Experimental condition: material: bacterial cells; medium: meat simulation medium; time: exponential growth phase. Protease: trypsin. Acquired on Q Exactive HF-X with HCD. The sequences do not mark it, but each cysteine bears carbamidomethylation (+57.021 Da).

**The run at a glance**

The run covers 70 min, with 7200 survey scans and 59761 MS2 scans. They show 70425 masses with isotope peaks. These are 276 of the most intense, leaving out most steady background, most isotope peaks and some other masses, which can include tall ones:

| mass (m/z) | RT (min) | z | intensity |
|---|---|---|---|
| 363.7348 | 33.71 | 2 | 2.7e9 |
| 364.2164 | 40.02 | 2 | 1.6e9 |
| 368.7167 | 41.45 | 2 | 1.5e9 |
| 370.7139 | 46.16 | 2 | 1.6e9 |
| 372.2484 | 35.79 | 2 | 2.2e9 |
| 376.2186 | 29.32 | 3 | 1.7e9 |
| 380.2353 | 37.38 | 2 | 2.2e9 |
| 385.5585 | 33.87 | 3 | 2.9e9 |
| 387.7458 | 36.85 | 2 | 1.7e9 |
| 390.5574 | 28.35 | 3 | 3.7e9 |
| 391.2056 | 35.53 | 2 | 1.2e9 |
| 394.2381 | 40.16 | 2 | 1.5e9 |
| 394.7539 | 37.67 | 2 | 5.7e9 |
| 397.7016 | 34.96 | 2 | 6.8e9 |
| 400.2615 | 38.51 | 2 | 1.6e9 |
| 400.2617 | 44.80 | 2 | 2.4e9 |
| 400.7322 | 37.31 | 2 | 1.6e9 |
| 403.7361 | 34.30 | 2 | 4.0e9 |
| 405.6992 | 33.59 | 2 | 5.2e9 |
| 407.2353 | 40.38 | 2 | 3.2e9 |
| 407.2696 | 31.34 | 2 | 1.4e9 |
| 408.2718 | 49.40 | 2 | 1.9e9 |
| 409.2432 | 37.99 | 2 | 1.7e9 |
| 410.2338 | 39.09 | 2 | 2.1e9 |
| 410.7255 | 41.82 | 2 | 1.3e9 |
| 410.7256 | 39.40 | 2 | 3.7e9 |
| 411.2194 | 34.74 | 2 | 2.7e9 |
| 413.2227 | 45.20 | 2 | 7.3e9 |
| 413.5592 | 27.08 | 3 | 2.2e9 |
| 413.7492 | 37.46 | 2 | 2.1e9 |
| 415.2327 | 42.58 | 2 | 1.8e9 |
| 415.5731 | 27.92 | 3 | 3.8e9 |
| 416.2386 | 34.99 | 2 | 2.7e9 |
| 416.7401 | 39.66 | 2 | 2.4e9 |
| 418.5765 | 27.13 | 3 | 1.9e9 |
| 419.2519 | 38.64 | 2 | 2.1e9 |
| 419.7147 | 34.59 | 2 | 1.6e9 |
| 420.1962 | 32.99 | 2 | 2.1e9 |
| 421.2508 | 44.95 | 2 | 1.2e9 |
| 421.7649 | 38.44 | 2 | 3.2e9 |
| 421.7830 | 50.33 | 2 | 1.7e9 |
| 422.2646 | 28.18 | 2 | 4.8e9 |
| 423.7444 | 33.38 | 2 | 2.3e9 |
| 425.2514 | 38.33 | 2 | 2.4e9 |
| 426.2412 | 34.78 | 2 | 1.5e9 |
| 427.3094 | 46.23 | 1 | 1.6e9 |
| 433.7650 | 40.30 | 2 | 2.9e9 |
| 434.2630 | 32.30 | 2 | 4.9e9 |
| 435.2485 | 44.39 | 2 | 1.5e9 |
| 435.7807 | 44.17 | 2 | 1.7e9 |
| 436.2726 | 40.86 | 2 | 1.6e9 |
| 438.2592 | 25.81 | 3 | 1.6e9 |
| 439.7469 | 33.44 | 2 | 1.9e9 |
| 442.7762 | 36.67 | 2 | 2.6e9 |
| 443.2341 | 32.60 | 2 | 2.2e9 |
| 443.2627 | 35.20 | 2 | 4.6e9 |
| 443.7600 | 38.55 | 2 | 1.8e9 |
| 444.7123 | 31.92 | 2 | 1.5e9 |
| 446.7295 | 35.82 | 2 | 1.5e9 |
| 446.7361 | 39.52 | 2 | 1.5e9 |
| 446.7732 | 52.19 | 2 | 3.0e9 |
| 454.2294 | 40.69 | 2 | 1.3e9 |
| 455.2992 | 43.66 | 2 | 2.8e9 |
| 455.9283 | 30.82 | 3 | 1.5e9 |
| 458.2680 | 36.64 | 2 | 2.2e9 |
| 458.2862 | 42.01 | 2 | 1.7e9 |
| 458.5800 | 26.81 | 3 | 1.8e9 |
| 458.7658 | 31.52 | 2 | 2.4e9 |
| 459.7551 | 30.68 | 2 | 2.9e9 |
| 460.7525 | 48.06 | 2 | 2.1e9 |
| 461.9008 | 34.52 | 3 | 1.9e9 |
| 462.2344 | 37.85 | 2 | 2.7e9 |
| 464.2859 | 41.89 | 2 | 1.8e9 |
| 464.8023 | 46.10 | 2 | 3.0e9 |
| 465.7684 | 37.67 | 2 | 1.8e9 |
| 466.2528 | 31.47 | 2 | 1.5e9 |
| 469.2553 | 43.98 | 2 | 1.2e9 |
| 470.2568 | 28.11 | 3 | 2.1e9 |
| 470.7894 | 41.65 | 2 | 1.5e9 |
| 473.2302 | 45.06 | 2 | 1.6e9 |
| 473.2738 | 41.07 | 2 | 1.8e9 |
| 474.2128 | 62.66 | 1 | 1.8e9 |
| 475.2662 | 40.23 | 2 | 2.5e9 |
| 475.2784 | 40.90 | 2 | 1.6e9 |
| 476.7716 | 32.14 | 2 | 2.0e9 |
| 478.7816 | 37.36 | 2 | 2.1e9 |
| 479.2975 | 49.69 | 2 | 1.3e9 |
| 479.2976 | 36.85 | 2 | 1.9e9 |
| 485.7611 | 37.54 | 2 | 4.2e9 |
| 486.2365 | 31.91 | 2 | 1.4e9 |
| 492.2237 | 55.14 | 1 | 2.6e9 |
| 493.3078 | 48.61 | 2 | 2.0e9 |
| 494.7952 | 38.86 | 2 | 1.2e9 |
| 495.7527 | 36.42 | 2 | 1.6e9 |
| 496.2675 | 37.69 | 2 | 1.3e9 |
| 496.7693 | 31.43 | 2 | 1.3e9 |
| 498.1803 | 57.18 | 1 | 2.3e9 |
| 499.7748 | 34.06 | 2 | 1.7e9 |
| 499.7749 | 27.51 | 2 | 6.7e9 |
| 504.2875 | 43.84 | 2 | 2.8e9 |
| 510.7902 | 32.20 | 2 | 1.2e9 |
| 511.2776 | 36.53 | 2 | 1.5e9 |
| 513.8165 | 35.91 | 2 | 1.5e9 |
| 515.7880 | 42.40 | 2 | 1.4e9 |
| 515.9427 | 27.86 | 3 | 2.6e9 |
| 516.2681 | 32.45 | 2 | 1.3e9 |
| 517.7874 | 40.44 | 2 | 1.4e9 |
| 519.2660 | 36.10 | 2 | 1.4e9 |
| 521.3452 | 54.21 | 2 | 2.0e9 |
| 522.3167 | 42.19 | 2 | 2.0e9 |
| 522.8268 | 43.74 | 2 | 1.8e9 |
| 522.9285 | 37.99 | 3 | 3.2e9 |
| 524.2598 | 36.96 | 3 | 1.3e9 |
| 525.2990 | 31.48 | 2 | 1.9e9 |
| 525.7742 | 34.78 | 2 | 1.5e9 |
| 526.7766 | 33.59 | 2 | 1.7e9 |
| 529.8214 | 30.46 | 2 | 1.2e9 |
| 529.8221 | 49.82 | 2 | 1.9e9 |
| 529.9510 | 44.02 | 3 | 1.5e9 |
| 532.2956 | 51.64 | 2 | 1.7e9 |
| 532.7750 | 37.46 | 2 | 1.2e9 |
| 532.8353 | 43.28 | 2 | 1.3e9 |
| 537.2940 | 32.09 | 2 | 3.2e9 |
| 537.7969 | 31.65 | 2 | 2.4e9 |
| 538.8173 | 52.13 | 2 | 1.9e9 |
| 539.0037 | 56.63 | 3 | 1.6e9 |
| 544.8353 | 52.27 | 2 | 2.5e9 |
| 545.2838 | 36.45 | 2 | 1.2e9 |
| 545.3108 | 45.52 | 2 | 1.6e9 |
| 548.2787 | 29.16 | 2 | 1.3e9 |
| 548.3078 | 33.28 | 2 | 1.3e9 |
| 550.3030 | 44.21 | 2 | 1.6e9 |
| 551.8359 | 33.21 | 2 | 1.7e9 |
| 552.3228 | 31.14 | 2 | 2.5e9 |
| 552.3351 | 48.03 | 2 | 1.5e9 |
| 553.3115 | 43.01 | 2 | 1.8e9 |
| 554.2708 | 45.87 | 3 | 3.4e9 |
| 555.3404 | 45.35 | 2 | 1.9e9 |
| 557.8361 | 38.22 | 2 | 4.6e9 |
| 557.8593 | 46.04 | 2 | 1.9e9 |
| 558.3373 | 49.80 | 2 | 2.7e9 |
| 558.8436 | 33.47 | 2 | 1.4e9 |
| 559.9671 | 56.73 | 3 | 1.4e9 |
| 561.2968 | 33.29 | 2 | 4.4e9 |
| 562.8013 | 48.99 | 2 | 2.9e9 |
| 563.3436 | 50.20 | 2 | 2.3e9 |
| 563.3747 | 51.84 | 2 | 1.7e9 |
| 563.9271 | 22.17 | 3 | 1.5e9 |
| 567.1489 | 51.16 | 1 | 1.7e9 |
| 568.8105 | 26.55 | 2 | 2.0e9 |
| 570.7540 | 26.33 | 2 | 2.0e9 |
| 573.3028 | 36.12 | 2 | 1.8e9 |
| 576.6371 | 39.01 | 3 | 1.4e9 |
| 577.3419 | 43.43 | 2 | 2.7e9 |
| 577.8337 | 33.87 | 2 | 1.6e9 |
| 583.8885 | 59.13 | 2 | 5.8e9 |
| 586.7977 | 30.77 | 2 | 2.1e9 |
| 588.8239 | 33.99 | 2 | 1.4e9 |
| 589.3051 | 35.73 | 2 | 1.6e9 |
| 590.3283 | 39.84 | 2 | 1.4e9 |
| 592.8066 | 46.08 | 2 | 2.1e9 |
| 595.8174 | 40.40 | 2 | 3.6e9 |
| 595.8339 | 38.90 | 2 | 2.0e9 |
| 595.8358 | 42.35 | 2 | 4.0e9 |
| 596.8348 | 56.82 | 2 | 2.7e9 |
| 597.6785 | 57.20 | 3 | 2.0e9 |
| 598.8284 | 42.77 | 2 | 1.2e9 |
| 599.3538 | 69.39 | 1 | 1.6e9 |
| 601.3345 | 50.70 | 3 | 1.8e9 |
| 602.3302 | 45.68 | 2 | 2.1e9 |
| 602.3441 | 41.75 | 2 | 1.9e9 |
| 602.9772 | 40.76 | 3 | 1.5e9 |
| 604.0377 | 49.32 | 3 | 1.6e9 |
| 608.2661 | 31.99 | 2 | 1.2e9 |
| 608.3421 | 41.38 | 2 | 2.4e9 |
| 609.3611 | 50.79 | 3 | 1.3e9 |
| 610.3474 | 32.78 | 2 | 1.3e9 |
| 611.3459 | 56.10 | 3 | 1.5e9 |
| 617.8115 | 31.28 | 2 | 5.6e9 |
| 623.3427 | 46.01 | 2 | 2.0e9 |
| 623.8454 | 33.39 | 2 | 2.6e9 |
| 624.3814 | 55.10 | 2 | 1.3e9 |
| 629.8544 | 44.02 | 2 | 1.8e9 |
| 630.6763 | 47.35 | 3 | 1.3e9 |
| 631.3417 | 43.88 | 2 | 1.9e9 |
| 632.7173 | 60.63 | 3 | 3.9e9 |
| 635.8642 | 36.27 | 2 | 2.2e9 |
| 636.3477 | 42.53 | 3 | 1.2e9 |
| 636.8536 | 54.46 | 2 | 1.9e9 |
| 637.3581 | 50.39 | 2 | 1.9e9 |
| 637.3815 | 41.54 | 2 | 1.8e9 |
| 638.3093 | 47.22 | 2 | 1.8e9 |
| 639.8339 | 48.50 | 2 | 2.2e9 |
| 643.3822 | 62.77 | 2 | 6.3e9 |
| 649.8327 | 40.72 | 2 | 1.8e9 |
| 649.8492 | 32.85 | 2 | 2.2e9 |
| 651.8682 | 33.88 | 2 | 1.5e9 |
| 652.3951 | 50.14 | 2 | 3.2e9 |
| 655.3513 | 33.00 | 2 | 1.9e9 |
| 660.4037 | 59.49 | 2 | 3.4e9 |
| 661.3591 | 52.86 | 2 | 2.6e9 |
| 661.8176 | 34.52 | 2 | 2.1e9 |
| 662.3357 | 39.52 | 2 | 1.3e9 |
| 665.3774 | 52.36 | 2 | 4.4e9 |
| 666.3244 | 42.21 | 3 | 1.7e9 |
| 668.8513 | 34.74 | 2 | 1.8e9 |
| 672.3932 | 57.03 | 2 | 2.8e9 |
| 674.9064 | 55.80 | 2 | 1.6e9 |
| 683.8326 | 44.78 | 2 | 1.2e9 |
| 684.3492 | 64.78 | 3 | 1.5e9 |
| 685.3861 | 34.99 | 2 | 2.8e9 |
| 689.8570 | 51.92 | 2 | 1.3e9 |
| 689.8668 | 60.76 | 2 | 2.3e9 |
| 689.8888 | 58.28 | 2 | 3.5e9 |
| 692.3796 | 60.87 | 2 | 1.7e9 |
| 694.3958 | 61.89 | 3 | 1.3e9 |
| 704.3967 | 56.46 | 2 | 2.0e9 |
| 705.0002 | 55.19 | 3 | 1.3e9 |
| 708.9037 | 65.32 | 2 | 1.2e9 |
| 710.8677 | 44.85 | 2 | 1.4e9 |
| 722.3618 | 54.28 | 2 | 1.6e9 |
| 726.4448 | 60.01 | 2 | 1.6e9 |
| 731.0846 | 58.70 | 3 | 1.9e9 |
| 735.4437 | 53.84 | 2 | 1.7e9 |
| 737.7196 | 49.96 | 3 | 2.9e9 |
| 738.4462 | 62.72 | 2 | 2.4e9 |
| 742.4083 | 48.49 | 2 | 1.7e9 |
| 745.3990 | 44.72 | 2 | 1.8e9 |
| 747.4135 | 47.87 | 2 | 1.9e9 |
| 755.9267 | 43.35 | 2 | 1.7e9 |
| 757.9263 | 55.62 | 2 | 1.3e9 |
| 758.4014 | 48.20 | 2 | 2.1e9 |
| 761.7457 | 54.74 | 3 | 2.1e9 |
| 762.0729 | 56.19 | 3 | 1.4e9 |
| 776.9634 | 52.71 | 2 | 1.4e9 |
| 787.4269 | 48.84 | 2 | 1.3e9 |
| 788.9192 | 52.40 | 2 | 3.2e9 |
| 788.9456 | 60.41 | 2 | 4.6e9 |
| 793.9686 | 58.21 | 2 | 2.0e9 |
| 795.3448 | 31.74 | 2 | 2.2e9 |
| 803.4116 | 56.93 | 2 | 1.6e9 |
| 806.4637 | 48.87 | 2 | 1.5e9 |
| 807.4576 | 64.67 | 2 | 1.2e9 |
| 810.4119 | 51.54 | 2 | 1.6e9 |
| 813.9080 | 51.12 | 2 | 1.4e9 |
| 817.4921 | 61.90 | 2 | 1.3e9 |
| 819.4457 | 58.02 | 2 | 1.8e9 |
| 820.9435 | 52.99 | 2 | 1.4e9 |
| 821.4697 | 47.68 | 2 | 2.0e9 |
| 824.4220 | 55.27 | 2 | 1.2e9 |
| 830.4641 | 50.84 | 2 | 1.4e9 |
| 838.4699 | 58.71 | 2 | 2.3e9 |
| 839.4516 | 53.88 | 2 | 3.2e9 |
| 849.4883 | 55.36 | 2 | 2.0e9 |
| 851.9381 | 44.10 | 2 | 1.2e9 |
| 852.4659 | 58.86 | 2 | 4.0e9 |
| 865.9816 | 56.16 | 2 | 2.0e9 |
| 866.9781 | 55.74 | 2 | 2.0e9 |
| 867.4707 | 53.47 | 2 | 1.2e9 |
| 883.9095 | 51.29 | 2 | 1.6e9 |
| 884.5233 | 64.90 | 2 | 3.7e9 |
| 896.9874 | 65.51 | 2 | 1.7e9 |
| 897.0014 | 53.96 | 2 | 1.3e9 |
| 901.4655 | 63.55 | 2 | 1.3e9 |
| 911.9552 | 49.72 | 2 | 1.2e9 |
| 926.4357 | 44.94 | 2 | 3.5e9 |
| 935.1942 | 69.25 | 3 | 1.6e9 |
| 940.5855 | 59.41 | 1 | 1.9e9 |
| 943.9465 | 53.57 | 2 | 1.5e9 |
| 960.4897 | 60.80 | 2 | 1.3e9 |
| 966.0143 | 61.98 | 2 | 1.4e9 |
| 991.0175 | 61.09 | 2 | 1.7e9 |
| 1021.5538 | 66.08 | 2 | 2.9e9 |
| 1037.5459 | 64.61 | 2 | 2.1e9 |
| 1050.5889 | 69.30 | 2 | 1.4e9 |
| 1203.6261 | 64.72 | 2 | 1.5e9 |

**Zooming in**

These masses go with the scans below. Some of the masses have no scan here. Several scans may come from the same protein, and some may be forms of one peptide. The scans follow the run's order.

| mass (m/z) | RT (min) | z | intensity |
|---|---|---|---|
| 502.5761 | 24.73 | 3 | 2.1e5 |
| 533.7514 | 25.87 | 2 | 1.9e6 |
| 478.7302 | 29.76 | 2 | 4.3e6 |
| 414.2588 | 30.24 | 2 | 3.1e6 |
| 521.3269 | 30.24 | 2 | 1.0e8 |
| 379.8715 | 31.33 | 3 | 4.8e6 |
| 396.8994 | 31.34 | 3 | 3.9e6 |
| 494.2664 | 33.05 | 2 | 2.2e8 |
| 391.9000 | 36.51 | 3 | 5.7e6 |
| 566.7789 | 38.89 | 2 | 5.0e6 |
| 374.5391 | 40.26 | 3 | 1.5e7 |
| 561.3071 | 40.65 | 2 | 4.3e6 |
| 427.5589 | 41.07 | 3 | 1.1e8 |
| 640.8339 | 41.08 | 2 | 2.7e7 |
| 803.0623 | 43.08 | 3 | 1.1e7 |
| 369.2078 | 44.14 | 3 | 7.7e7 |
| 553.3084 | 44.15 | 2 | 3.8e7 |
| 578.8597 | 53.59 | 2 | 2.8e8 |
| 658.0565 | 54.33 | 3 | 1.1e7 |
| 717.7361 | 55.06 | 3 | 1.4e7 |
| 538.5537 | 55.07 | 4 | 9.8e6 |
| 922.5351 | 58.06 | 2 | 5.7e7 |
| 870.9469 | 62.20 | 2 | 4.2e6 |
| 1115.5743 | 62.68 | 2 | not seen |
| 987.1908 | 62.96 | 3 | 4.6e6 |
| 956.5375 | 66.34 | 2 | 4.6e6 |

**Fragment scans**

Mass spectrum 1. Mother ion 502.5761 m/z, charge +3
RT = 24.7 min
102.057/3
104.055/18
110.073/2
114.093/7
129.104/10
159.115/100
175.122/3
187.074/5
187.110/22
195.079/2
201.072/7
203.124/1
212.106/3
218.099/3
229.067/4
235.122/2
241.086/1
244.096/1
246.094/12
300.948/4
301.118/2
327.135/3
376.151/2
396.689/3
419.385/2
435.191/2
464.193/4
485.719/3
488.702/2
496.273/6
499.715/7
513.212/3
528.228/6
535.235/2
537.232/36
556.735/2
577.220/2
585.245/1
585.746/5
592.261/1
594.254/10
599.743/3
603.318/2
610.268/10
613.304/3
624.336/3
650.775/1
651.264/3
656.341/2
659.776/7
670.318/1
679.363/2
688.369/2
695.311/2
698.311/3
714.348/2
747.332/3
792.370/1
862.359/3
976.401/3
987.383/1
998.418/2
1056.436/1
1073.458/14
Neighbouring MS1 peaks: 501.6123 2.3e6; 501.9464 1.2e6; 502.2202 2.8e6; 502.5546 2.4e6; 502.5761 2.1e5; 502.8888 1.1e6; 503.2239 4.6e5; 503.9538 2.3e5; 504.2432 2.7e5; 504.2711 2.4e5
Suggested sequence: ERPTETPTSDNMK
Probability correct: 0.65
From: Aryl-phospho-beta-d-glucosidase (bglH, A0A2X0QLW6), if the peptide is right
Explained peaks: 594.254 y5, 695.311 y6 +T, 792.370 y7 +P, 396.689 y7^2, 613.304 b5, 714.348 b6 +T, 129.104 y1-H2O, 102.057 a1, 104.055 immonium M

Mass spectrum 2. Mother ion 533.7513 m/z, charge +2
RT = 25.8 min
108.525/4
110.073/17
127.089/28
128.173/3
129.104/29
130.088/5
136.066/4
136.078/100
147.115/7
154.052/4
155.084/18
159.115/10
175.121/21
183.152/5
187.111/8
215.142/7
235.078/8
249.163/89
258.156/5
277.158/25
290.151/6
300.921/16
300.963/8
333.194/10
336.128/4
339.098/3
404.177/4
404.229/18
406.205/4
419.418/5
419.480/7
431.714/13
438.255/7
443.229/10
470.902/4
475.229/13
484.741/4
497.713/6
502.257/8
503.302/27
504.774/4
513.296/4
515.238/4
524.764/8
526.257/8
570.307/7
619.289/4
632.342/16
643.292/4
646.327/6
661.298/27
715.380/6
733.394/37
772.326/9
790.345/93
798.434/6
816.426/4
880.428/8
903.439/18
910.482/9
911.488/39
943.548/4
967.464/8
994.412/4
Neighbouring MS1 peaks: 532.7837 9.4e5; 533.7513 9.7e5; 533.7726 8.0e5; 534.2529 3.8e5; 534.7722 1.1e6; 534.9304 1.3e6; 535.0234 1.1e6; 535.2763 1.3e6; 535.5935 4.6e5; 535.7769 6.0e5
Suggested sequence: YLEENQDR
Probability correct: 0.90
From: Ribonuclease J (rnjB, A0A1D2KR52)
Explained peaks: 175.121 y1 +R, 290.151 y2 +D, 661.298 y5 +ENQ, 790.345 y6 +E, 903.439 y7 +L, 277.158 b2 +YL, 406.205 b3 +E, 643.292 y5-H2O, 772.326 y6-H2O, 249.163 a2, 136.078 immonium Y
Looks chimeric with: VSM(+15.99)TEVAGTR (2+, m/z 533.77): 187.111 b2, 333.194 y3, 404.229 y4, 503.302 y5, 632.342 y6, 733.394 y7, 880.428 y8, 967.464 y9

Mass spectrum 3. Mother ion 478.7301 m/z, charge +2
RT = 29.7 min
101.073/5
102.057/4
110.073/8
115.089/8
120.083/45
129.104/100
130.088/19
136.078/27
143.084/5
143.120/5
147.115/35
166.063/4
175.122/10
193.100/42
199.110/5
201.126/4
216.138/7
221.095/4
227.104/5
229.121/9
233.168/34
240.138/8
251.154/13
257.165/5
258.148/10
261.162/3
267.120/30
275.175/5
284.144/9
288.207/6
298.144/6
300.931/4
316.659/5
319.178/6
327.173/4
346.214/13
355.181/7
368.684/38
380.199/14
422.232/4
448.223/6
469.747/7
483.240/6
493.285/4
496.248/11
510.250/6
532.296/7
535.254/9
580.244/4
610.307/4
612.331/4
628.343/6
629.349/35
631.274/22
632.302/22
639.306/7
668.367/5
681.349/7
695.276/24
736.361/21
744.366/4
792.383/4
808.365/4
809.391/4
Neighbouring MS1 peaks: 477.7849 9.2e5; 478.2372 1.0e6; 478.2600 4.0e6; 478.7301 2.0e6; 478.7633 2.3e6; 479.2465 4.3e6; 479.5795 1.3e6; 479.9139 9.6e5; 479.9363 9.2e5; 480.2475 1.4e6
Suggested sequence: GYPEAYEK
Probability correct: 0.98
From: Phosphoribosylamine--glycine ligase (purD, A0A1D2LE71)
Explained peaks: 147.115 y1 +K, 639.306 y5, 736.361 y6 +P, 368.684 y6^2, 221.095 b2 +GY, 129.104 y1-H2O, 130.088 y1-NH3, 258.148 y2-H2O, 193.100 a2, 298.144 int PEA, 102.057 immonium E, 136.078 immonium Y

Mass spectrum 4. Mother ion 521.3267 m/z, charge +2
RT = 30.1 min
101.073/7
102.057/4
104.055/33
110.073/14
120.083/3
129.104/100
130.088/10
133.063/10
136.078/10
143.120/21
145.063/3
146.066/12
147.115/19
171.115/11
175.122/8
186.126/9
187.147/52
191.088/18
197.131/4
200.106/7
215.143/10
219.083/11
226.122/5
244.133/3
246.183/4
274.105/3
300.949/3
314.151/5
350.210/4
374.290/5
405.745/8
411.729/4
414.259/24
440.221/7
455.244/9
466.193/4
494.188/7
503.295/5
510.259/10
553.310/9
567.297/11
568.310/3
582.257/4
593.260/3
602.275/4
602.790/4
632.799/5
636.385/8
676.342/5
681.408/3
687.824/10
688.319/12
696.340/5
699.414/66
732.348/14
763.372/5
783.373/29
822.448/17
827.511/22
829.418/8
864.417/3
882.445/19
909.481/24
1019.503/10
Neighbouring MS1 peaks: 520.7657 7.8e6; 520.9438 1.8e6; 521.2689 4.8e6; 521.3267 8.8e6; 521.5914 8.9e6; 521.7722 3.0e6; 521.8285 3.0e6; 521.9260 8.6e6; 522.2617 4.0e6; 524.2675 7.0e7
Suggested sequence: TIKPVENIK
Probability correct: 0.90
From: Ribonuclease J (rnjB, A0A1D2KR52)
Explained peaks: 147.115 y1 +K, 503.295 y4 +ENI, 699.414 y6 +PV, 350.210 y6^2, 827.511 y7 +K, 414.259 y7^2, 215.143 b2 +TI, 129.104 y1-H2O, 130.088 y1-NH3, 681.408 y6-H2O, 405.745 y7-NH3^2, 197.131 b2-H2O, 187.147 a2, 440.221 int PVEN, 553.310 int PVENI, 102.057 immonium E
Looks chimeric with: VAQNMHVSEGTAYR (3+, m/z 521.59): 171.115 b2, 175.122 y1, 567.297 y5, 696.340 y6, 783.373 y7, 882.445 y8, 1019.503 y9

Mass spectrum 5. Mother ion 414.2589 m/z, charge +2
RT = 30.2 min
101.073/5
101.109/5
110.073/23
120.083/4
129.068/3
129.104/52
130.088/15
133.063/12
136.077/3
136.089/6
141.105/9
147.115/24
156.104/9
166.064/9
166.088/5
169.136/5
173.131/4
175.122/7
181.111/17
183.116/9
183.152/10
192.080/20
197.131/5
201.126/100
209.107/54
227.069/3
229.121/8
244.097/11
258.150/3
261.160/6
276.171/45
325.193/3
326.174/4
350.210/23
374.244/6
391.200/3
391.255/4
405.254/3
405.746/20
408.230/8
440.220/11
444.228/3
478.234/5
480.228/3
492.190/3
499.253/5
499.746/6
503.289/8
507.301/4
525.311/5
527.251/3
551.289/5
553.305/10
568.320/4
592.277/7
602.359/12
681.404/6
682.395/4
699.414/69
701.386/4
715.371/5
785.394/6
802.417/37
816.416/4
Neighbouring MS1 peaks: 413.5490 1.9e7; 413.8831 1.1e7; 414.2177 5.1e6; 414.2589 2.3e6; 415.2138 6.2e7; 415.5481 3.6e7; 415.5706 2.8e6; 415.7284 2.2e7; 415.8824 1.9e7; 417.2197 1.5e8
Against scan 4, this peptide measures about 214.14 Da lighter. The two peak together, so the shorter may have broken off the longer in the ion source. Recurring here: scan 4's y1, y4, y6 and y6^2.
Suggested sequence: KPVENIK
Probability correct: 0.99
From: Ribonuclease J (rnjB, A0A1D2KR52)
Explained peaks: 147.115 y1 +K, 374.244 y3 +NI, 503.289 y4 +E, 602.359 y5 +V, 699.414 y6 +P, 350.210 y6^2, 568.320 b5, 681.404 b6 +I, 129.104 y1-H2O, 130.088 y1-NH3, 551.289 b5-NH3, 101.109 a1, 405.254 prec-H2O^2, 405.746 prec-NH3^2, 326.174 int PVE, 440.220 int PVEN, 553.305 int PVENI

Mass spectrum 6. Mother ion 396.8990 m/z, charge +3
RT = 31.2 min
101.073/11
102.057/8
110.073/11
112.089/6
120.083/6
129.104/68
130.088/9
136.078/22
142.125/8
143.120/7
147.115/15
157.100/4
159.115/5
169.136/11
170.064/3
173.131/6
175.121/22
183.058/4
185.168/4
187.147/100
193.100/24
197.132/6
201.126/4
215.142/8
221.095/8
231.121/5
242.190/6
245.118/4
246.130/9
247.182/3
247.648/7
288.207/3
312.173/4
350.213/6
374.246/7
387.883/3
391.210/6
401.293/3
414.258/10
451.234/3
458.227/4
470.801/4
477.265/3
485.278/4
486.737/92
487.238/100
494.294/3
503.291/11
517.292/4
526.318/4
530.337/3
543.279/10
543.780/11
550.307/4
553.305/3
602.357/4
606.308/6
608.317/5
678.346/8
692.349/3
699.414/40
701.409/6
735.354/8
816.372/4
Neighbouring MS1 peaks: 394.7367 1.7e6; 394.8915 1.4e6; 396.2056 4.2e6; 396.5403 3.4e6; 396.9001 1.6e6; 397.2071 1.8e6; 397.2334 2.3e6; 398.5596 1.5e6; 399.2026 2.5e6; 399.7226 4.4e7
Relative to scan 4, this peptide measures about 147.04 Da heavier. The peaks in common include that scan's y1, y4, y6, y6^2 and y7^2.
Suggested sequence: M(+15.99)TIKPVENIK
Probability correct: 0.90
From: Ribonuclease J (rnjB, A0A1D2KR52)
Explained peaks: 147.115 y1 +K, 374.246 y3 +NI, 503.291 y4 +E, 602.357 y5 +V, 699.414 y6 +P, 350.213 y6^2, 414.258 y7^2 +K, 470.801 y8^2 +I, 129.104 y1-H2O, 130.088 y1-NH3, 242.190 y2-H2O, 485.278 y4-H2O, 221.095 a2, 102.057 immonium E

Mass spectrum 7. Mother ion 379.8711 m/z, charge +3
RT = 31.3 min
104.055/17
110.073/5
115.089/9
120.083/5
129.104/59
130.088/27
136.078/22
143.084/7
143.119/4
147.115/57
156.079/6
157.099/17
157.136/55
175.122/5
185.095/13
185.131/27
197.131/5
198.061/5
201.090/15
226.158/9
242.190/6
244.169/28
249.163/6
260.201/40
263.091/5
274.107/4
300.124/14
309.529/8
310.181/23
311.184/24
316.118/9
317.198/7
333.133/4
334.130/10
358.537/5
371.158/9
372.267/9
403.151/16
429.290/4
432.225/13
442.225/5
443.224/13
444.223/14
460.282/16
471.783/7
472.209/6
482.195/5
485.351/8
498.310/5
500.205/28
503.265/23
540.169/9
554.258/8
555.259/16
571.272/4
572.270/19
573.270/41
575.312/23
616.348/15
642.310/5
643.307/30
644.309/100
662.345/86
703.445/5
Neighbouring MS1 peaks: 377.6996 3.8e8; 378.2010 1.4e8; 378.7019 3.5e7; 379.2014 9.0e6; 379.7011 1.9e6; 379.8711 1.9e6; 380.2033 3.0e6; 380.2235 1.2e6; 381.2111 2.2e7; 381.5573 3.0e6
Suggested sequence: M(+15.99)MM(+15.99)NLLKPK
Probability correct: 0.45
Other possibilities: MM(+15.99)M(+15.99)NLLKPK (confidence 0.35); M(+15.99)M(+15.99)MNLLKPK (confidence 0.10)
From: Ribonuclease J (rnjB, A0A1D2KR52)
Explained peaks for the leading candidate: 147.115 y1 +K, 244.169 y2 +P, 372.267 y3 +K, 485.351 y4 +L, 540.169 b4, 129.104 y1-H2O, 130.088 y1-NH3, 226.158 y2-H2O, 358.537 prec-CH4SO^3, 104.055 immonium M

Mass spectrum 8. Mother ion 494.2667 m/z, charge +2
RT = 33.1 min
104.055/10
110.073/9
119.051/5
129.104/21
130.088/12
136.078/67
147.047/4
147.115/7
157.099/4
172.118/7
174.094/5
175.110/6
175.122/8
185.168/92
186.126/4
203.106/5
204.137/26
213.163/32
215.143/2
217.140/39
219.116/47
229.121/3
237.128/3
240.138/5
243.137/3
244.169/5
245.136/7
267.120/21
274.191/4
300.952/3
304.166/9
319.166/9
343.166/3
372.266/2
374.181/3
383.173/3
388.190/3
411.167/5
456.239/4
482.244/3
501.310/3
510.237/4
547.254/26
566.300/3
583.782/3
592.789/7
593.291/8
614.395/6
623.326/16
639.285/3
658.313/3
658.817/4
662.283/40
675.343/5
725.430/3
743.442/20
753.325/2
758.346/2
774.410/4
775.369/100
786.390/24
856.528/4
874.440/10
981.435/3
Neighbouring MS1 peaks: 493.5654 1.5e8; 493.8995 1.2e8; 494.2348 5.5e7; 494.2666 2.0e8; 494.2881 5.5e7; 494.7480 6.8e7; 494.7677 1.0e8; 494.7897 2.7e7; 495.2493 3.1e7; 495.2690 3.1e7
Suggested sequence: LVIDNEER
Probability correct: 0.99
From: Ribonuclease J (rnjB, A0A1D2KR52)
Explained peaks: 175.122 y1 +R, 304.166 y2 +E, 547.254 y4 +NE, 662.283 y5 +D, 775.369 y6 +I, 388.190 y6^2, 874.440 y7 +V, 213.163 b2 +LV, 758.346 y6-NH3, 185.168 a2, 343.166 int IDN

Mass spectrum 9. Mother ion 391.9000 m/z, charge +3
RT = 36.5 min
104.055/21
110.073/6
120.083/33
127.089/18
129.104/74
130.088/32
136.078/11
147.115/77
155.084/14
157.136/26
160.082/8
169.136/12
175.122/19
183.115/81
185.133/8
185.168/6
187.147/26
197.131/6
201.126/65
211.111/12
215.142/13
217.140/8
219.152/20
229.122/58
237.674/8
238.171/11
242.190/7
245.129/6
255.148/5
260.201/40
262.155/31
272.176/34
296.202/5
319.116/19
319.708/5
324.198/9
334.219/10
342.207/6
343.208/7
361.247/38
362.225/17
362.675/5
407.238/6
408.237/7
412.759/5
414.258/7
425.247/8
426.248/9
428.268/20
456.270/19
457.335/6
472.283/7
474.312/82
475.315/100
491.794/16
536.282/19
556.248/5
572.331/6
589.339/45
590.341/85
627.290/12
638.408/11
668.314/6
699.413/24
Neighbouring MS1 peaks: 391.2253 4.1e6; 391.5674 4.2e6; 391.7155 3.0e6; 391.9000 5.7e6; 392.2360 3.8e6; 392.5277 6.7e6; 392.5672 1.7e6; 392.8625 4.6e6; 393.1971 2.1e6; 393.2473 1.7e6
Suggested sequence: MTIKPVENIK via the M+1 peak
Probability correct: 0.45
From: Ribonuclease J (rnjB, A0A1D2KR52), if the peptide is right
Explained peaks: 147.115 y1 +K, 260.201 y2 +I, 699.413 y6, 414.258 y7^2 +K, 130.088 y1-NH3, 456.270 b4-H2O, 104.055 immonium M

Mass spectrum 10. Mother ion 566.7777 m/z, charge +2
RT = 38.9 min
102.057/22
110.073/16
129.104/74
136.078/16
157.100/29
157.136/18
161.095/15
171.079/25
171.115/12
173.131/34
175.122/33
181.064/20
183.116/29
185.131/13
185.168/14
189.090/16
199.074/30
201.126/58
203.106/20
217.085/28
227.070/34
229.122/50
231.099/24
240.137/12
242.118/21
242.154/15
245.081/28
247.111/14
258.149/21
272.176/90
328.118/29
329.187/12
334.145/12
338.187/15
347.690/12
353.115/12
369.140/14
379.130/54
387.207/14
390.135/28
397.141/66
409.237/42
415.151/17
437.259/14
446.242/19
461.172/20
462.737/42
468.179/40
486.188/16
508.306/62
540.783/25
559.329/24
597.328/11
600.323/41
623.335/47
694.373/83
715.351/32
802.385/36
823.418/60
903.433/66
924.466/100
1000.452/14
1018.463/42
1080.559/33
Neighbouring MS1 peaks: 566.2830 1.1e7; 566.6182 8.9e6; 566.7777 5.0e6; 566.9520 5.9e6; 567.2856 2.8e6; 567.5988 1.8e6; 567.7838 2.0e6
Suggested sequence: LDTSDYVYR via the M+1 peak
Probability correct: 0.99
From: Phosphoribosylamine--glycine ligase (purD, A0A1D2LE71)
Explained peaks: 175.122 y1 +R, 338.187 y2 +Y, 437.259 y3 +V, 600.323 y4 +Y, 715.351 y5 +D, 802.385 y6 +S, 903.433 y7 +T, 1018.463 y8 +D, 229.122 b2 +LD, 1000.452 y8-H2O, 201.126 a2, 136.078 immonium Y

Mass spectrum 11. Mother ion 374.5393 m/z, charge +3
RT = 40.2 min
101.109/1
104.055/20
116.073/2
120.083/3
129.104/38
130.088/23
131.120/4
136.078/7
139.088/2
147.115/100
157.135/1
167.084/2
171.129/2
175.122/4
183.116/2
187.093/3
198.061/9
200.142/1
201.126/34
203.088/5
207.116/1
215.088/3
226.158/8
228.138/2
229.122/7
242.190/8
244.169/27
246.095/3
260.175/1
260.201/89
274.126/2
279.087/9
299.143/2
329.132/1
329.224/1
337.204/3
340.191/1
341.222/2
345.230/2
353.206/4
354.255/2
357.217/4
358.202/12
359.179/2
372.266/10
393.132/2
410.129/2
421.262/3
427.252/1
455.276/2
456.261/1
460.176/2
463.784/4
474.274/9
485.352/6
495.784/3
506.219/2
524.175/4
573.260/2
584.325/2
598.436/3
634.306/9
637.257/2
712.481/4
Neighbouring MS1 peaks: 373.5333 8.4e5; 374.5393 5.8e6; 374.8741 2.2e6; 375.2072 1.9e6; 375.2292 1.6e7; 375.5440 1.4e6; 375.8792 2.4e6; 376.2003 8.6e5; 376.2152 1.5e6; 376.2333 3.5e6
Suggested sequence: MM(+15.99)MNLLKPK
Probability correct: 0.65
Other possibilities: M(+15.99)MMNLLKPK (confidence 0.25); MMM(+15.99)NLLKPK (confidence 0.10)
From: Ribonuclease J (rnjB, A0A1D2KR52)
Explained peaks for the leading candidate: 147.115 y1 +K, 244.169 y2 +P, 372.266 y3 +K, 485.352 y4 +L, 598.436 y5 +L, 712.481 y6 +N, 495.784 y8^2 +M(+15.99)M, 279.087 b2 +MM(+15.99), 410.129 b3 +M, 524.175 b4 +N, 637.257 b5 +L, 129.104 y1-H2O, 130.088 y1-NH3, 226.158 y2-H2O, 354.255 y3-H2O, 463.784 y8-CH4SO^2, 215.088 b2-CH4SO, 460.176 b4-CH4SO, 573.260 b5-CH4SO, 353.206 prec-CH4SO^3, 200.142 int NL-CO, 228.138 int NL, 242.190 int LK, 246.095 int MN, 341.222 int NLL, 359.179 int MNL, 393.132 int M(+15.99)MN, 506.219 int M(+15.99)MNL, 101.109 immonium K, 104.055 immonium M

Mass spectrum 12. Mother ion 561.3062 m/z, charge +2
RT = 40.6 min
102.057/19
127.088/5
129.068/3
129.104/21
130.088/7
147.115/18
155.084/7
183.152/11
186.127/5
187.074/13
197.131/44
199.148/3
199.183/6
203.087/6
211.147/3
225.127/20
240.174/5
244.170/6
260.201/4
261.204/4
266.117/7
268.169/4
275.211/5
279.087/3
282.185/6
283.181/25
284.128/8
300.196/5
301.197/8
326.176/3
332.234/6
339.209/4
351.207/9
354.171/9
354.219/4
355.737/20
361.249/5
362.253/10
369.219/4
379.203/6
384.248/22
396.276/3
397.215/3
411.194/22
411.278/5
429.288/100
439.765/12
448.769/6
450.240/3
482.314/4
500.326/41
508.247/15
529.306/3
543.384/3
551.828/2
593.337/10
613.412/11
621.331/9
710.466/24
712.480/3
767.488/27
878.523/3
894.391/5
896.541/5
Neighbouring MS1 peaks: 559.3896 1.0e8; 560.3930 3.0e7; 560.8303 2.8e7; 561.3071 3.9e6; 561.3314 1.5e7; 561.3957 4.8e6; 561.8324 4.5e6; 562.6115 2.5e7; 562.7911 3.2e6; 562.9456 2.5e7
Suggested sequence: M(+15.99)MMNLLKPK
Probability correct: 0.35
Other possibilities: MMM(+15.99)NLLKPK (confidence 0.30); MM(+15.99)MNLLKPK (confidence 0.20)
From: Ribonuclease J (rnjB, A0A1D2KR52)
Explained peaks for the leading candidate: 147.115 y1 +K, 244.170 y2 +P, 712.480 y6, 279.087 b2 +M(+15.99)M, 130.088 y1-NH3

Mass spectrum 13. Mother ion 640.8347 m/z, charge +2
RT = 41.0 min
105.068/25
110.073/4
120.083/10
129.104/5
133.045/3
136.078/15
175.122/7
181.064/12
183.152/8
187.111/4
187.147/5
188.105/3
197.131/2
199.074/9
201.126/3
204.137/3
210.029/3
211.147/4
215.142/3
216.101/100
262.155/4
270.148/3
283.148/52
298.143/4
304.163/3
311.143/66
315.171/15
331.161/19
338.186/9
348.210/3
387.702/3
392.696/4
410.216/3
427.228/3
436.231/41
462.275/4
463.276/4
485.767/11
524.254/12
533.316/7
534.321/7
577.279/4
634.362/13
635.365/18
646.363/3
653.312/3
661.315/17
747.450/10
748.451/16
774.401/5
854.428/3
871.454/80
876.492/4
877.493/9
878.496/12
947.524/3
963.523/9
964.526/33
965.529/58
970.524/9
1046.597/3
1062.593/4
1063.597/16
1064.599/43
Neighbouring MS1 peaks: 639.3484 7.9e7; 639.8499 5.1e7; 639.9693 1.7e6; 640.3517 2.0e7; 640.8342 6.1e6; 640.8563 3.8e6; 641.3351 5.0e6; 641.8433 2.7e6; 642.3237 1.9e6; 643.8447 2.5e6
Suggested sequence: YFVPIHGEYR
Probability correct: 0.99
From: Ribonuclease J (rnjB, A0A1D2KR52)
Explained peaks: 175.122 y1 +R, 338.186 y2 +Y, 524.254 y4 +GE, 661.315 y5 +H, 331.161 y5^2, 774.401 y6 +I, 387.702 y6^2, 871.454 y7 +P, 436.231 y7^2, 970.524 y8 +V, 485.767 y8^2, 311.143 b2 +YF, 410.216 b3 +V, 854.428 y7-NH3, 427.228 y7-H2O^2, 283.148 a2, 183.152 int PI-CO, 197.131 int VP, 211.147 int PI, 348.210 int PIH, 110.073 immonium H, 120.083 immonium F, 136.078 immonium Y
Looks chimeric with: SQVSELTATVSR (2+, m/z 639.35): 216.101 b2, 262.155 y2, 315.171 b3, 462.275 y4, 533.316 y5, 634.362 y6, 747.450 y7, 876.492 y8, 963.523 y9, 1062.593 y10

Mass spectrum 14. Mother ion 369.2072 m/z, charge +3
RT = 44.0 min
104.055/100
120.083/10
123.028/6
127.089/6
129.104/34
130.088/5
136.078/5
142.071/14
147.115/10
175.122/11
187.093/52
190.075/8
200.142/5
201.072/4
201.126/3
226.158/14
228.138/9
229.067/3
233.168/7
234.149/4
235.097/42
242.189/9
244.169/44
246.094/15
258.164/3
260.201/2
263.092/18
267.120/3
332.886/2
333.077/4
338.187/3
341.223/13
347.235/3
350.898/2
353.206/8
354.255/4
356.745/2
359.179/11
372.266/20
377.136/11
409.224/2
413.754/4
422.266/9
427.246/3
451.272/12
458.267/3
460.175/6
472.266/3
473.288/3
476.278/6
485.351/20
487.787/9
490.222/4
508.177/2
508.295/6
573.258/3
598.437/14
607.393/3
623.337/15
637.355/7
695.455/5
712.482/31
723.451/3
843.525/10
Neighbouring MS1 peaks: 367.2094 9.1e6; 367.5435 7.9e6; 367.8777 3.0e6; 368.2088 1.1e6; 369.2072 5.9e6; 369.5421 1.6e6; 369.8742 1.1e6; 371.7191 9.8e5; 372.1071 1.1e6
Suggested sequence: MMMNLLKPK
Probability correct: 0.99
From: Ribonuclease J (rnjB, A0A1D2KR52)
Explained peaks: 147.115 y1 +K, 244.169 y2 +P, 372.266 y3 +K, 485.351 y4 +L, 598.437 y5 +L, 712.482 y6 +N, 356.745 y6^2, 843.525 y7 +M, 422.266 y7^2, 487.787 y8^2 +M, 263.092 b2 +MM, 508.177 b4 +MN, 129.104 y1-H2O, 130.088 y1-NH3, 226.158 y2-H2O, 354.255 y3-H2O, 695.455 y6-NH3, 413.754 y7-NH3^2, 235.097 a2, 200.142 int NL-CO, 228.138 int NL, 242.189 int LK, 246.094 int MN, 341.223 int NLL, 359.179 int MNL, 377.136 int MMN, 472.266 int MNLL, 490.222 int MMNL, 104.055 immonium M

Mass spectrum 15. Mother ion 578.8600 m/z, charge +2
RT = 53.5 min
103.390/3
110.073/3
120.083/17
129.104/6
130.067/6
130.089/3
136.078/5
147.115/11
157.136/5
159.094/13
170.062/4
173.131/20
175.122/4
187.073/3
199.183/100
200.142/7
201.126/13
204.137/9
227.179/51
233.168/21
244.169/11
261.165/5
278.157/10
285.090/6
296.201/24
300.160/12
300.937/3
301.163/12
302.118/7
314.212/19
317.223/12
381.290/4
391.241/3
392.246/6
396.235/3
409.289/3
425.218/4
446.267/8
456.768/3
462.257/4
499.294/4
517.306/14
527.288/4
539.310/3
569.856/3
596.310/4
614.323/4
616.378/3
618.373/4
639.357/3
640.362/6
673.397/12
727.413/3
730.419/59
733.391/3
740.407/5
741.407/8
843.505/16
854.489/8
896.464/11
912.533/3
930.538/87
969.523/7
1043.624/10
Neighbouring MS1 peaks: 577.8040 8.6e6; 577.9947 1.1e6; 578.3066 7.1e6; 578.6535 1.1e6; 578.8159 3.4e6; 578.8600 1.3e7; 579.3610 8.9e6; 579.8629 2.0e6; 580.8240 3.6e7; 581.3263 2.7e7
Suggested sequence: ILSLGGVAELGK
Probability correct: 0.99
From: Ribonuclease J (rnjB, A0A1D2KR52)
Explained peaks: 147.115 y1 +K, 204.137 y2 +G, 317.223 y3 +L, 446.267 y4 +E, 517.306 y5 +A, 616.378 y6 +V, 673.397 y7 +G, 730.419 y8 +G, 843.505 y9 +L, 930.538 y10 +S, 1043.624 y11 +L, 227.179 b2 +IL, 314.212 b3 +S, 129.104 y1-H2O, 130.089 y1-NH3, 499.294 y5-H2O, 912.533 y10-H2O, 456.768 y10-H2O^2, 296.201 b3-H2O, 409.289 b4-H2O, 199.183 a2, 569.856 prec-H2O^2, 173.131 int LS-CO, 201.126 int LS, 300.160 int VAE

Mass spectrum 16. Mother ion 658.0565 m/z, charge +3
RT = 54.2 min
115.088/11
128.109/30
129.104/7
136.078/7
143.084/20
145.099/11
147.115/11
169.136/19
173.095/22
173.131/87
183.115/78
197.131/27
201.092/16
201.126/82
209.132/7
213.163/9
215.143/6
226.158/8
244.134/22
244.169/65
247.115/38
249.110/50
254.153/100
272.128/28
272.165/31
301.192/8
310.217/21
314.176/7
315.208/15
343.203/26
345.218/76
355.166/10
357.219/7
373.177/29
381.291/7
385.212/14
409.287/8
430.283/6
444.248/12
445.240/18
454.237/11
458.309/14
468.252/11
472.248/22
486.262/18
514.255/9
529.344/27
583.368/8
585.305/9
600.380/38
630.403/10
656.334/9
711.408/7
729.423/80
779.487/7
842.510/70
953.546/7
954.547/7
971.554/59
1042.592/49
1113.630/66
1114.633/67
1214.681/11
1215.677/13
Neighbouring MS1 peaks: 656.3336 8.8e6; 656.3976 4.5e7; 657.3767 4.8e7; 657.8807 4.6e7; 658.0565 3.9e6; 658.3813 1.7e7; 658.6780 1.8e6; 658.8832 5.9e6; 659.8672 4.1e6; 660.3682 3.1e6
Suggested sequence: not identified

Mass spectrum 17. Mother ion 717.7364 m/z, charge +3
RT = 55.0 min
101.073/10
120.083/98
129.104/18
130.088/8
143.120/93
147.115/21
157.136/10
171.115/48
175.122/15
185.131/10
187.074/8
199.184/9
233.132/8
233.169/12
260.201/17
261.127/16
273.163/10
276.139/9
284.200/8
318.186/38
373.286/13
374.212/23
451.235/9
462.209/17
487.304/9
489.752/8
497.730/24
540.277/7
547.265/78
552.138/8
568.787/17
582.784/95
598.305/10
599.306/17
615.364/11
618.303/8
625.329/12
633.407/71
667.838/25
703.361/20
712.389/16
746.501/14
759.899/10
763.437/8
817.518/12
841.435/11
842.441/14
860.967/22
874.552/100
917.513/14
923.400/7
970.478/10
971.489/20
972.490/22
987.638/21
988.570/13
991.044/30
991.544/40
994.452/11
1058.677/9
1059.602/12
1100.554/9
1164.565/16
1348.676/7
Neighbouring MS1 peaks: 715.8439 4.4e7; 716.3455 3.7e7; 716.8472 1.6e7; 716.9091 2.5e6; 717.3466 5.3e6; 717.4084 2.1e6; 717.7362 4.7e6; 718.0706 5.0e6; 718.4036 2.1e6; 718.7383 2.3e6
Suggested sequence: AVFLSHGHEDAIGALPYLLK
Probability correct: 0.99
From: Ribonuclease J (rnjB, A0A1D2KR52)
Explained peaks: 147.115 y1 +K, 260.201 y2 +L, 373.286 y3 +L, 633.407 y5 +PY, 874.552 y8 +GAL, 987.638 y9 +I, 1058.677 y10 +A, 860.967 y16^2, 917.513 y17^2 +L, 991.044 y18^2 +F, 171.115 b2 +AV, 318.186 b3 +F, 712.389 b7, 489.752 b9^2 +HE, 547.265 b10^2 +D, 1164.565 b11 +A, 582.784 b11^2, 667.838 b13^2 +IG, 703.361 b14^2 +A, 759.899 b15^2 +L, 129.104 y1-H2O, 130.088 y1-NH3, 143.120 a2, 157.136 int AI-CO, 185.131 int AI, 187.074 int DA, 233.132 int PY-CO, 261.127 int PY, 374.212 int LPY, 120.083 immonium F, 991.544 y18^2 M+1

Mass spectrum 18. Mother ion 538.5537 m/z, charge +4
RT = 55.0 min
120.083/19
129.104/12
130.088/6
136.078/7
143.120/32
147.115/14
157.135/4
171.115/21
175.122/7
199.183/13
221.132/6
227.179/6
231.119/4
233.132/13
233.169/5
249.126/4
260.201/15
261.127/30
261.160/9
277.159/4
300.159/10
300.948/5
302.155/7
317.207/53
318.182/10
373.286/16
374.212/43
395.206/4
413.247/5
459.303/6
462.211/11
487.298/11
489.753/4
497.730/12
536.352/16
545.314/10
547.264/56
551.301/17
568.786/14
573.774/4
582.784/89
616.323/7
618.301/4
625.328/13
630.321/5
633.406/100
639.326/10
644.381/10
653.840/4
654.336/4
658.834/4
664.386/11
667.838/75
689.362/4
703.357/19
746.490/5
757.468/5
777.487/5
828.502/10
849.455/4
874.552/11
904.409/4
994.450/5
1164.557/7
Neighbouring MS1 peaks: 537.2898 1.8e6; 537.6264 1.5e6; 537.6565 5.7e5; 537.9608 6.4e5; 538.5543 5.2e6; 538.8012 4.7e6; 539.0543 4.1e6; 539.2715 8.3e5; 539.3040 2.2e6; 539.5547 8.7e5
The same neutral mass as scan 17, at another charge and at about the same time. The peaks in common include scan 17's b11^2, b13^2, b14^2, y1, y2, y3, y5 and y8.
Suggested sequence: AVFLSHGHEDAIGALPYLLK
Probability correct: 0.99
From: Ribonuclease J (rnjB, A0A1D2KR52)
Explained peaks: 147.115 y1 +K, 260.201 y2 +L, 373.286 y3 +L, 536.352 y4 +Y, 633.406 y5 +P, 317.207 y5^2, 746.490 y6 +L, 874.552 y8 +GA, 171.115 b2 +AV, 318.182 b3 +F, 849.455 b8, 489.753 b9^2 +E, 547.264 b10^2 +D, 1164.557 b11 +A, 582.784 b11^2, 639.326 b12^2 +I, 667.838 b13^2 +G, 703.357 b14^2 +A, 129.104 y1-H2O, 130.088 y1-NH3, 573.774 b11-H2O^2, 630.321 b12-H2O^2, 658.834 b13-H2O^2, 143.120 a2, 199.183 int LL-CO, 227.179 int LL, 233.132 int PY-CO, 261.127 int PY, 277.159 int YL, 300.159 int DAI, 374.212 int LPY, 395.206 int LSHG, 487.298 int LPYL, 120.083 immonium F, 136.078 immonium Y

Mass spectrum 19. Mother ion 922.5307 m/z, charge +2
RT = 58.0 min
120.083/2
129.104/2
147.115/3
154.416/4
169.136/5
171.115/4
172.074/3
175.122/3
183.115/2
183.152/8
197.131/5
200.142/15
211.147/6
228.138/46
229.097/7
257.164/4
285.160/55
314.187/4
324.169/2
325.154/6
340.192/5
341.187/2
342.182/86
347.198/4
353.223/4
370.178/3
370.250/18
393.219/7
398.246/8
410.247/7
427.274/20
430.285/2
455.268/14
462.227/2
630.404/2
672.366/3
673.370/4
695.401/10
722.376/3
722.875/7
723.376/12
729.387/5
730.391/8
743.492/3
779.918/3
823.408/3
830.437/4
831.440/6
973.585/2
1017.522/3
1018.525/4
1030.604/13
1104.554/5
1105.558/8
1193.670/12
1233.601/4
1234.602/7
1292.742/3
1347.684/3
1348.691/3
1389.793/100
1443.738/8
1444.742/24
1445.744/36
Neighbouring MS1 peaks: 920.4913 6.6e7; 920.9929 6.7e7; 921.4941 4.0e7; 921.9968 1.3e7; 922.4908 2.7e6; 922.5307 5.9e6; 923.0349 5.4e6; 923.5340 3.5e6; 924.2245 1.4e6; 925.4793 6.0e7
Suggested sequence: INNIPVYGTELTVALAR
Probability correct: 0.99
From: Ribonuclease J (rnjB, A0A1D2KR52)
Explained peaks: 175.122 y1 +R, 430.285 y4 +ALA, 630.404 y6 +TV, 743.492 y7 +L, 973.585 y9 +TE, 1030.604 y10 +G, 1193.670 y11 +Y, 1292.742 y12 +V, 1389.793 y13 +P, 695.401 y13^2, 228.138 b2 +IN, 342.182 b3 +N, 455.268 b4 +I, 324.169 b3-H2O, 325.154 b3-NH3, 200.142 a2, 314.187 a3, 427.274 a4, 169.136 int PV-CO, 171.115 int VA, 183.152 int IP-CO, 197.131 int PV, 211.147 int IP, 229.097 int NN

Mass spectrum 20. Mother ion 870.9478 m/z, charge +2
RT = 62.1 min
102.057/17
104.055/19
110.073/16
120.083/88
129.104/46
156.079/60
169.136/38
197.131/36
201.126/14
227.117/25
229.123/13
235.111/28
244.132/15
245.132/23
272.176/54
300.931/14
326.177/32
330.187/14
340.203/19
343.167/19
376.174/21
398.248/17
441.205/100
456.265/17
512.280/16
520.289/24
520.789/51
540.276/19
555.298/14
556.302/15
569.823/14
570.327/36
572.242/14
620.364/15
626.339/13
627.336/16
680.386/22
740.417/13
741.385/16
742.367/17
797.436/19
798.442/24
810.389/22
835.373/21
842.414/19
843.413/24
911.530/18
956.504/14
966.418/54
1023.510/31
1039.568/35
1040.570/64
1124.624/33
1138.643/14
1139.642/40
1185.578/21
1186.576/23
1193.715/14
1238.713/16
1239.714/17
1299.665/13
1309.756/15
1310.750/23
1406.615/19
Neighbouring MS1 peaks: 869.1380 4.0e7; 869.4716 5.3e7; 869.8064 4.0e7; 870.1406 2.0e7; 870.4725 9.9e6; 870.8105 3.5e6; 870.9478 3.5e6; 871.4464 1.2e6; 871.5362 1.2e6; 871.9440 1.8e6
Suggested sequence: no peptide assigned

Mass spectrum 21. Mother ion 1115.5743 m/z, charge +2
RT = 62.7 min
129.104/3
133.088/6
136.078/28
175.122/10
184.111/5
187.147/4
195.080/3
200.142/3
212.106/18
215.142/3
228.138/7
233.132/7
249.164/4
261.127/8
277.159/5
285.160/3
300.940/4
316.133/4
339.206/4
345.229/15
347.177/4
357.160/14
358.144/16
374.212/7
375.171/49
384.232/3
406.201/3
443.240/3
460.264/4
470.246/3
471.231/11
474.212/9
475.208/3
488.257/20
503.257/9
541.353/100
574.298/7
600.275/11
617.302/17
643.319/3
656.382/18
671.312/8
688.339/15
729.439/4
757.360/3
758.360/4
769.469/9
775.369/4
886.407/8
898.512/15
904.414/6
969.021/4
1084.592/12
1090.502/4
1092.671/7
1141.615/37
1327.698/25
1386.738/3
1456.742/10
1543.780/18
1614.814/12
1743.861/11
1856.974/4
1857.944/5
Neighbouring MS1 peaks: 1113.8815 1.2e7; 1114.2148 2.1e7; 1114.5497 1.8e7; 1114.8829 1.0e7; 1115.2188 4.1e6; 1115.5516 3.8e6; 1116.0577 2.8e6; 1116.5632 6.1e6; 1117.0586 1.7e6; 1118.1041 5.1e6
Suggested sequence: NPYLEASEWGWQIDPVGLR
Probability correct: 0.99
From: Aryl-phospho-beta-d-glucosidase (bglH, A0A2X0QLW6)
Explained peaks: 175.122 y1 +R, 345.229 y3 +GL, 541.353 y5 +PV, 656.382 y6 +D, 769.469 y7 +I, 212.106 b2 +NP, 375.171 b3 +Y, 488.257 b4 +L, 617.302 b5 +E, 688.339 b6 +A, 775.369 b7 +S, 904.414 b8 +E, 1090.502 b9 +W, 195.080 b2-NH3, 357.160 b3-H2O, 358.144 b3-NH3, 470.246 b4-H2O, 471.231 b4-NH3, 600.275 b5-NH3, 671.312 b6-NH3, 757.360 b7-H2O, 886.407 b8-H2O, 184.111 a2, 347.177 a3, 460.264 a4, 233.132 int PY-CO, 249.164 int YL-CO, 261.127 int PY, 277.159 int YL, 316.133 int EW, 374.212 int PYL, 406.201 int YLE, 503.257 int PYLE, 574.298 int PYLEA, 136.078 immonium Y

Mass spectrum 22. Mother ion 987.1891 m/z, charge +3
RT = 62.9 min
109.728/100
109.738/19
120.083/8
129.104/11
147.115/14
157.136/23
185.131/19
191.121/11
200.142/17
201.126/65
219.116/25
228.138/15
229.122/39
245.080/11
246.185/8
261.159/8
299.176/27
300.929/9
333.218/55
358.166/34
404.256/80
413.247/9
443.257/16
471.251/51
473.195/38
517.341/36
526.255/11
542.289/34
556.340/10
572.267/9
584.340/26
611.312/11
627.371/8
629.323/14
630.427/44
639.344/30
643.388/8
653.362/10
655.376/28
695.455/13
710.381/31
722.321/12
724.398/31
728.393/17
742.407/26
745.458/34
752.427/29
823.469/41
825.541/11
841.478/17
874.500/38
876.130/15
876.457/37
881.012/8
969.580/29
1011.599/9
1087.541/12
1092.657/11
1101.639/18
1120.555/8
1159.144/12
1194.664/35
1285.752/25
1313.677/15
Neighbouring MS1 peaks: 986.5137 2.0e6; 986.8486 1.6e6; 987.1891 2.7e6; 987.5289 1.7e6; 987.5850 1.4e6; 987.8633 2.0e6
Suggested sequence: DIEDVADDNLVIIESGHLGEPILQLNK
Probability correct: 0.90
From: Ribonuclease J (rnjB, A0A1D2KR52)
Explained peaks: 147.115 y1 +K, 261.159 y2 +N, 1011.599 y9, 881.012 y16^2, 1159.144 y21^2, 1194.664 y22^2 +A, 229.122 b2 +DI, 358.166 b3 +E, 473.195 b4 +D, 572.267 b5 +V, 129.104 y1-H2O, 201.126 a2

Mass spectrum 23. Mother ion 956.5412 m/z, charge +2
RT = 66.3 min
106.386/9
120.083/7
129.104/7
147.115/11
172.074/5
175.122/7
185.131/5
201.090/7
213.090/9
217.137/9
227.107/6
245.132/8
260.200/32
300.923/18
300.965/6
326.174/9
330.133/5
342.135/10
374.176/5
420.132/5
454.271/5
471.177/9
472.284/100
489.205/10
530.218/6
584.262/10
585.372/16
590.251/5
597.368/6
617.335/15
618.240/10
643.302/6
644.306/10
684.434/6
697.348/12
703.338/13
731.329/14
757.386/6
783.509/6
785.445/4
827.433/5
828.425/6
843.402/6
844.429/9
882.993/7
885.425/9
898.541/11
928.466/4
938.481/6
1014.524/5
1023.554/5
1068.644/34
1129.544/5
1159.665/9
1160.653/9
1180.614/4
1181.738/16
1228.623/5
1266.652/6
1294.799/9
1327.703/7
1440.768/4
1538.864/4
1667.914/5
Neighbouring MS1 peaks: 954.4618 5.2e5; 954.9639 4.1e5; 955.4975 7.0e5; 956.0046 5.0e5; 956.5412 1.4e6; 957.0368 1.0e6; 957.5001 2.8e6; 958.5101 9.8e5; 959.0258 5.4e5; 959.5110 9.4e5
Suggested sequence: FPEDELLGIDVVIPDIK
Probability correct: 0.90
From: Ribonuclease J (rnjB, A0A1D2KR52)
Explained peaks: 147.115 y1 +K, 260.200 y2 +I, 472.284 y4 +PD, 585.372 y5 +I, 684.434 y6 +V, 783.509 y7 +V, 898.541 y8 +D, 1068.644 y10 +GI, 1181.738 y11 +L, 1294.799 y12 +L, 1538.864 y14 +DE, 1667.914 y15 +E, 882.993 y16^2 +P, 245.132 b2 +FP, 374.176 b3 +E, 489.205 b4 +D, 618.240 b5 +E, 731.329 b6 +L, 844.429 b7 +L, 1014.524 b9 +GI, 1129.544 b10 +D, 1228.623 b11 +V, 1327.703 b12 +V, 1440.768 b13 +I, 129.104 y1-H2O, 454.271 y4-H2O, 217.137 a2, 590.251 a5, 703.338 a6, 213.090 int PD, 227.107 int PE, 326.174 int IPD, 342.135 int PED, 471.177 int PEDE, 584.262 int PEDEL, 697.348 int PEDELL, 120.083 immonium F

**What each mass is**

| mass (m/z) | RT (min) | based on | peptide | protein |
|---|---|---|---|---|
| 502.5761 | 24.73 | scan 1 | ERPTETPTSDNMK (uncertain) | bglH, if the peptide is right |
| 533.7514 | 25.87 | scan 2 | YLEENQDR | rnjB |
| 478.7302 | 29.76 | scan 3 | GYPEAYEK | purD |
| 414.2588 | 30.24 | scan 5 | KPVENIK | rnjB |
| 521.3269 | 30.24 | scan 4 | TIKPVENIK | rnjB |
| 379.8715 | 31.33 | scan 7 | M(+15.99)MM(+15.99)NLLKPK (site uncertain) | rnjB |
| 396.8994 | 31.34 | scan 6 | M(+15.99)TIKPVENIK | rnjB |
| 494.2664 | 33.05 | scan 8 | LVIDNEER | rnjB |
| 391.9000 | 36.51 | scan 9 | MTIKPVENIK via the M+1 peak (only a guess) | rnjB, if the peptide is right |
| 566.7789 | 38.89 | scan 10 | LDTSDYVYR via the M+1 peak | purD |
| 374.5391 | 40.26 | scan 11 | MM(+15.99)MNLLKPK (site uncertain) | rnjB |
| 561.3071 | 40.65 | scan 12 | M(+15.99)MMNLLKPK (site uncertain) | rnjB |
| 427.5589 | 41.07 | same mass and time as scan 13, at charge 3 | YFVPIHGEYR | rnjB |
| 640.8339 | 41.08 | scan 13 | YFVPIHGEYR | rnjB |
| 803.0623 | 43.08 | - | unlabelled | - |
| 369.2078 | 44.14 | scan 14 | MMMNLLKPK | rnjB |
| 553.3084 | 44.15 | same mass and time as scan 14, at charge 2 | MMMNLLKPK | rnjB |
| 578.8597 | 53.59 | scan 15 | ILSLGGVAELGK | rnjB |
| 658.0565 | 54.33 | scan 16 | unlabelled | - |
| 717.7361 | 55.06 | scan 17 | AVFLSHGHEDAIGALPYLLK | rnjB |
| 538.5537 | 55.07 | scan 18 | AVFLSHGHEDAIGALPYLLK | rnjB |
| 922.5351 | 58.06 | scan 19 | INNIPVYGTELTVALAR | rnjB |
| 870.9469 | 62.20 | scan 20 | unlabelled | - |
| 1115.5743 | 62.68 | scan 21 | NPYLEASEWGWQIDPVGLR | bglH |
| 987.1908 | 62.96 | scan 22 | DIEDVADDNLVIIESGHLGEPILQLNK | rnjB |
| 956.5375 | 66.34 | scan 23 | FPEDELLGIDVVIPDIK | rnjB |

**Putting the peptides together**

- Scans 2, 4, 5, 6, 7, 8, 11, 12, 13, 14, 15, 17, 18, 19, 22 and 23: 12 peptides of Ribonuclease J (rnjB, A0A1D2KR52). These scans cover residues 1-22, 42-66, 69-88, 90-106, 274-281, 287-313 and 378-396 of its 558 residues. Scan 9 may belong here too.
- Scans 3 and 10: 2 peptides of Phosphoribosylamine--glycine ligase (purD, A0A1D2LE71). These scans cover residues 337-344 and 404-412 of its 435 residues.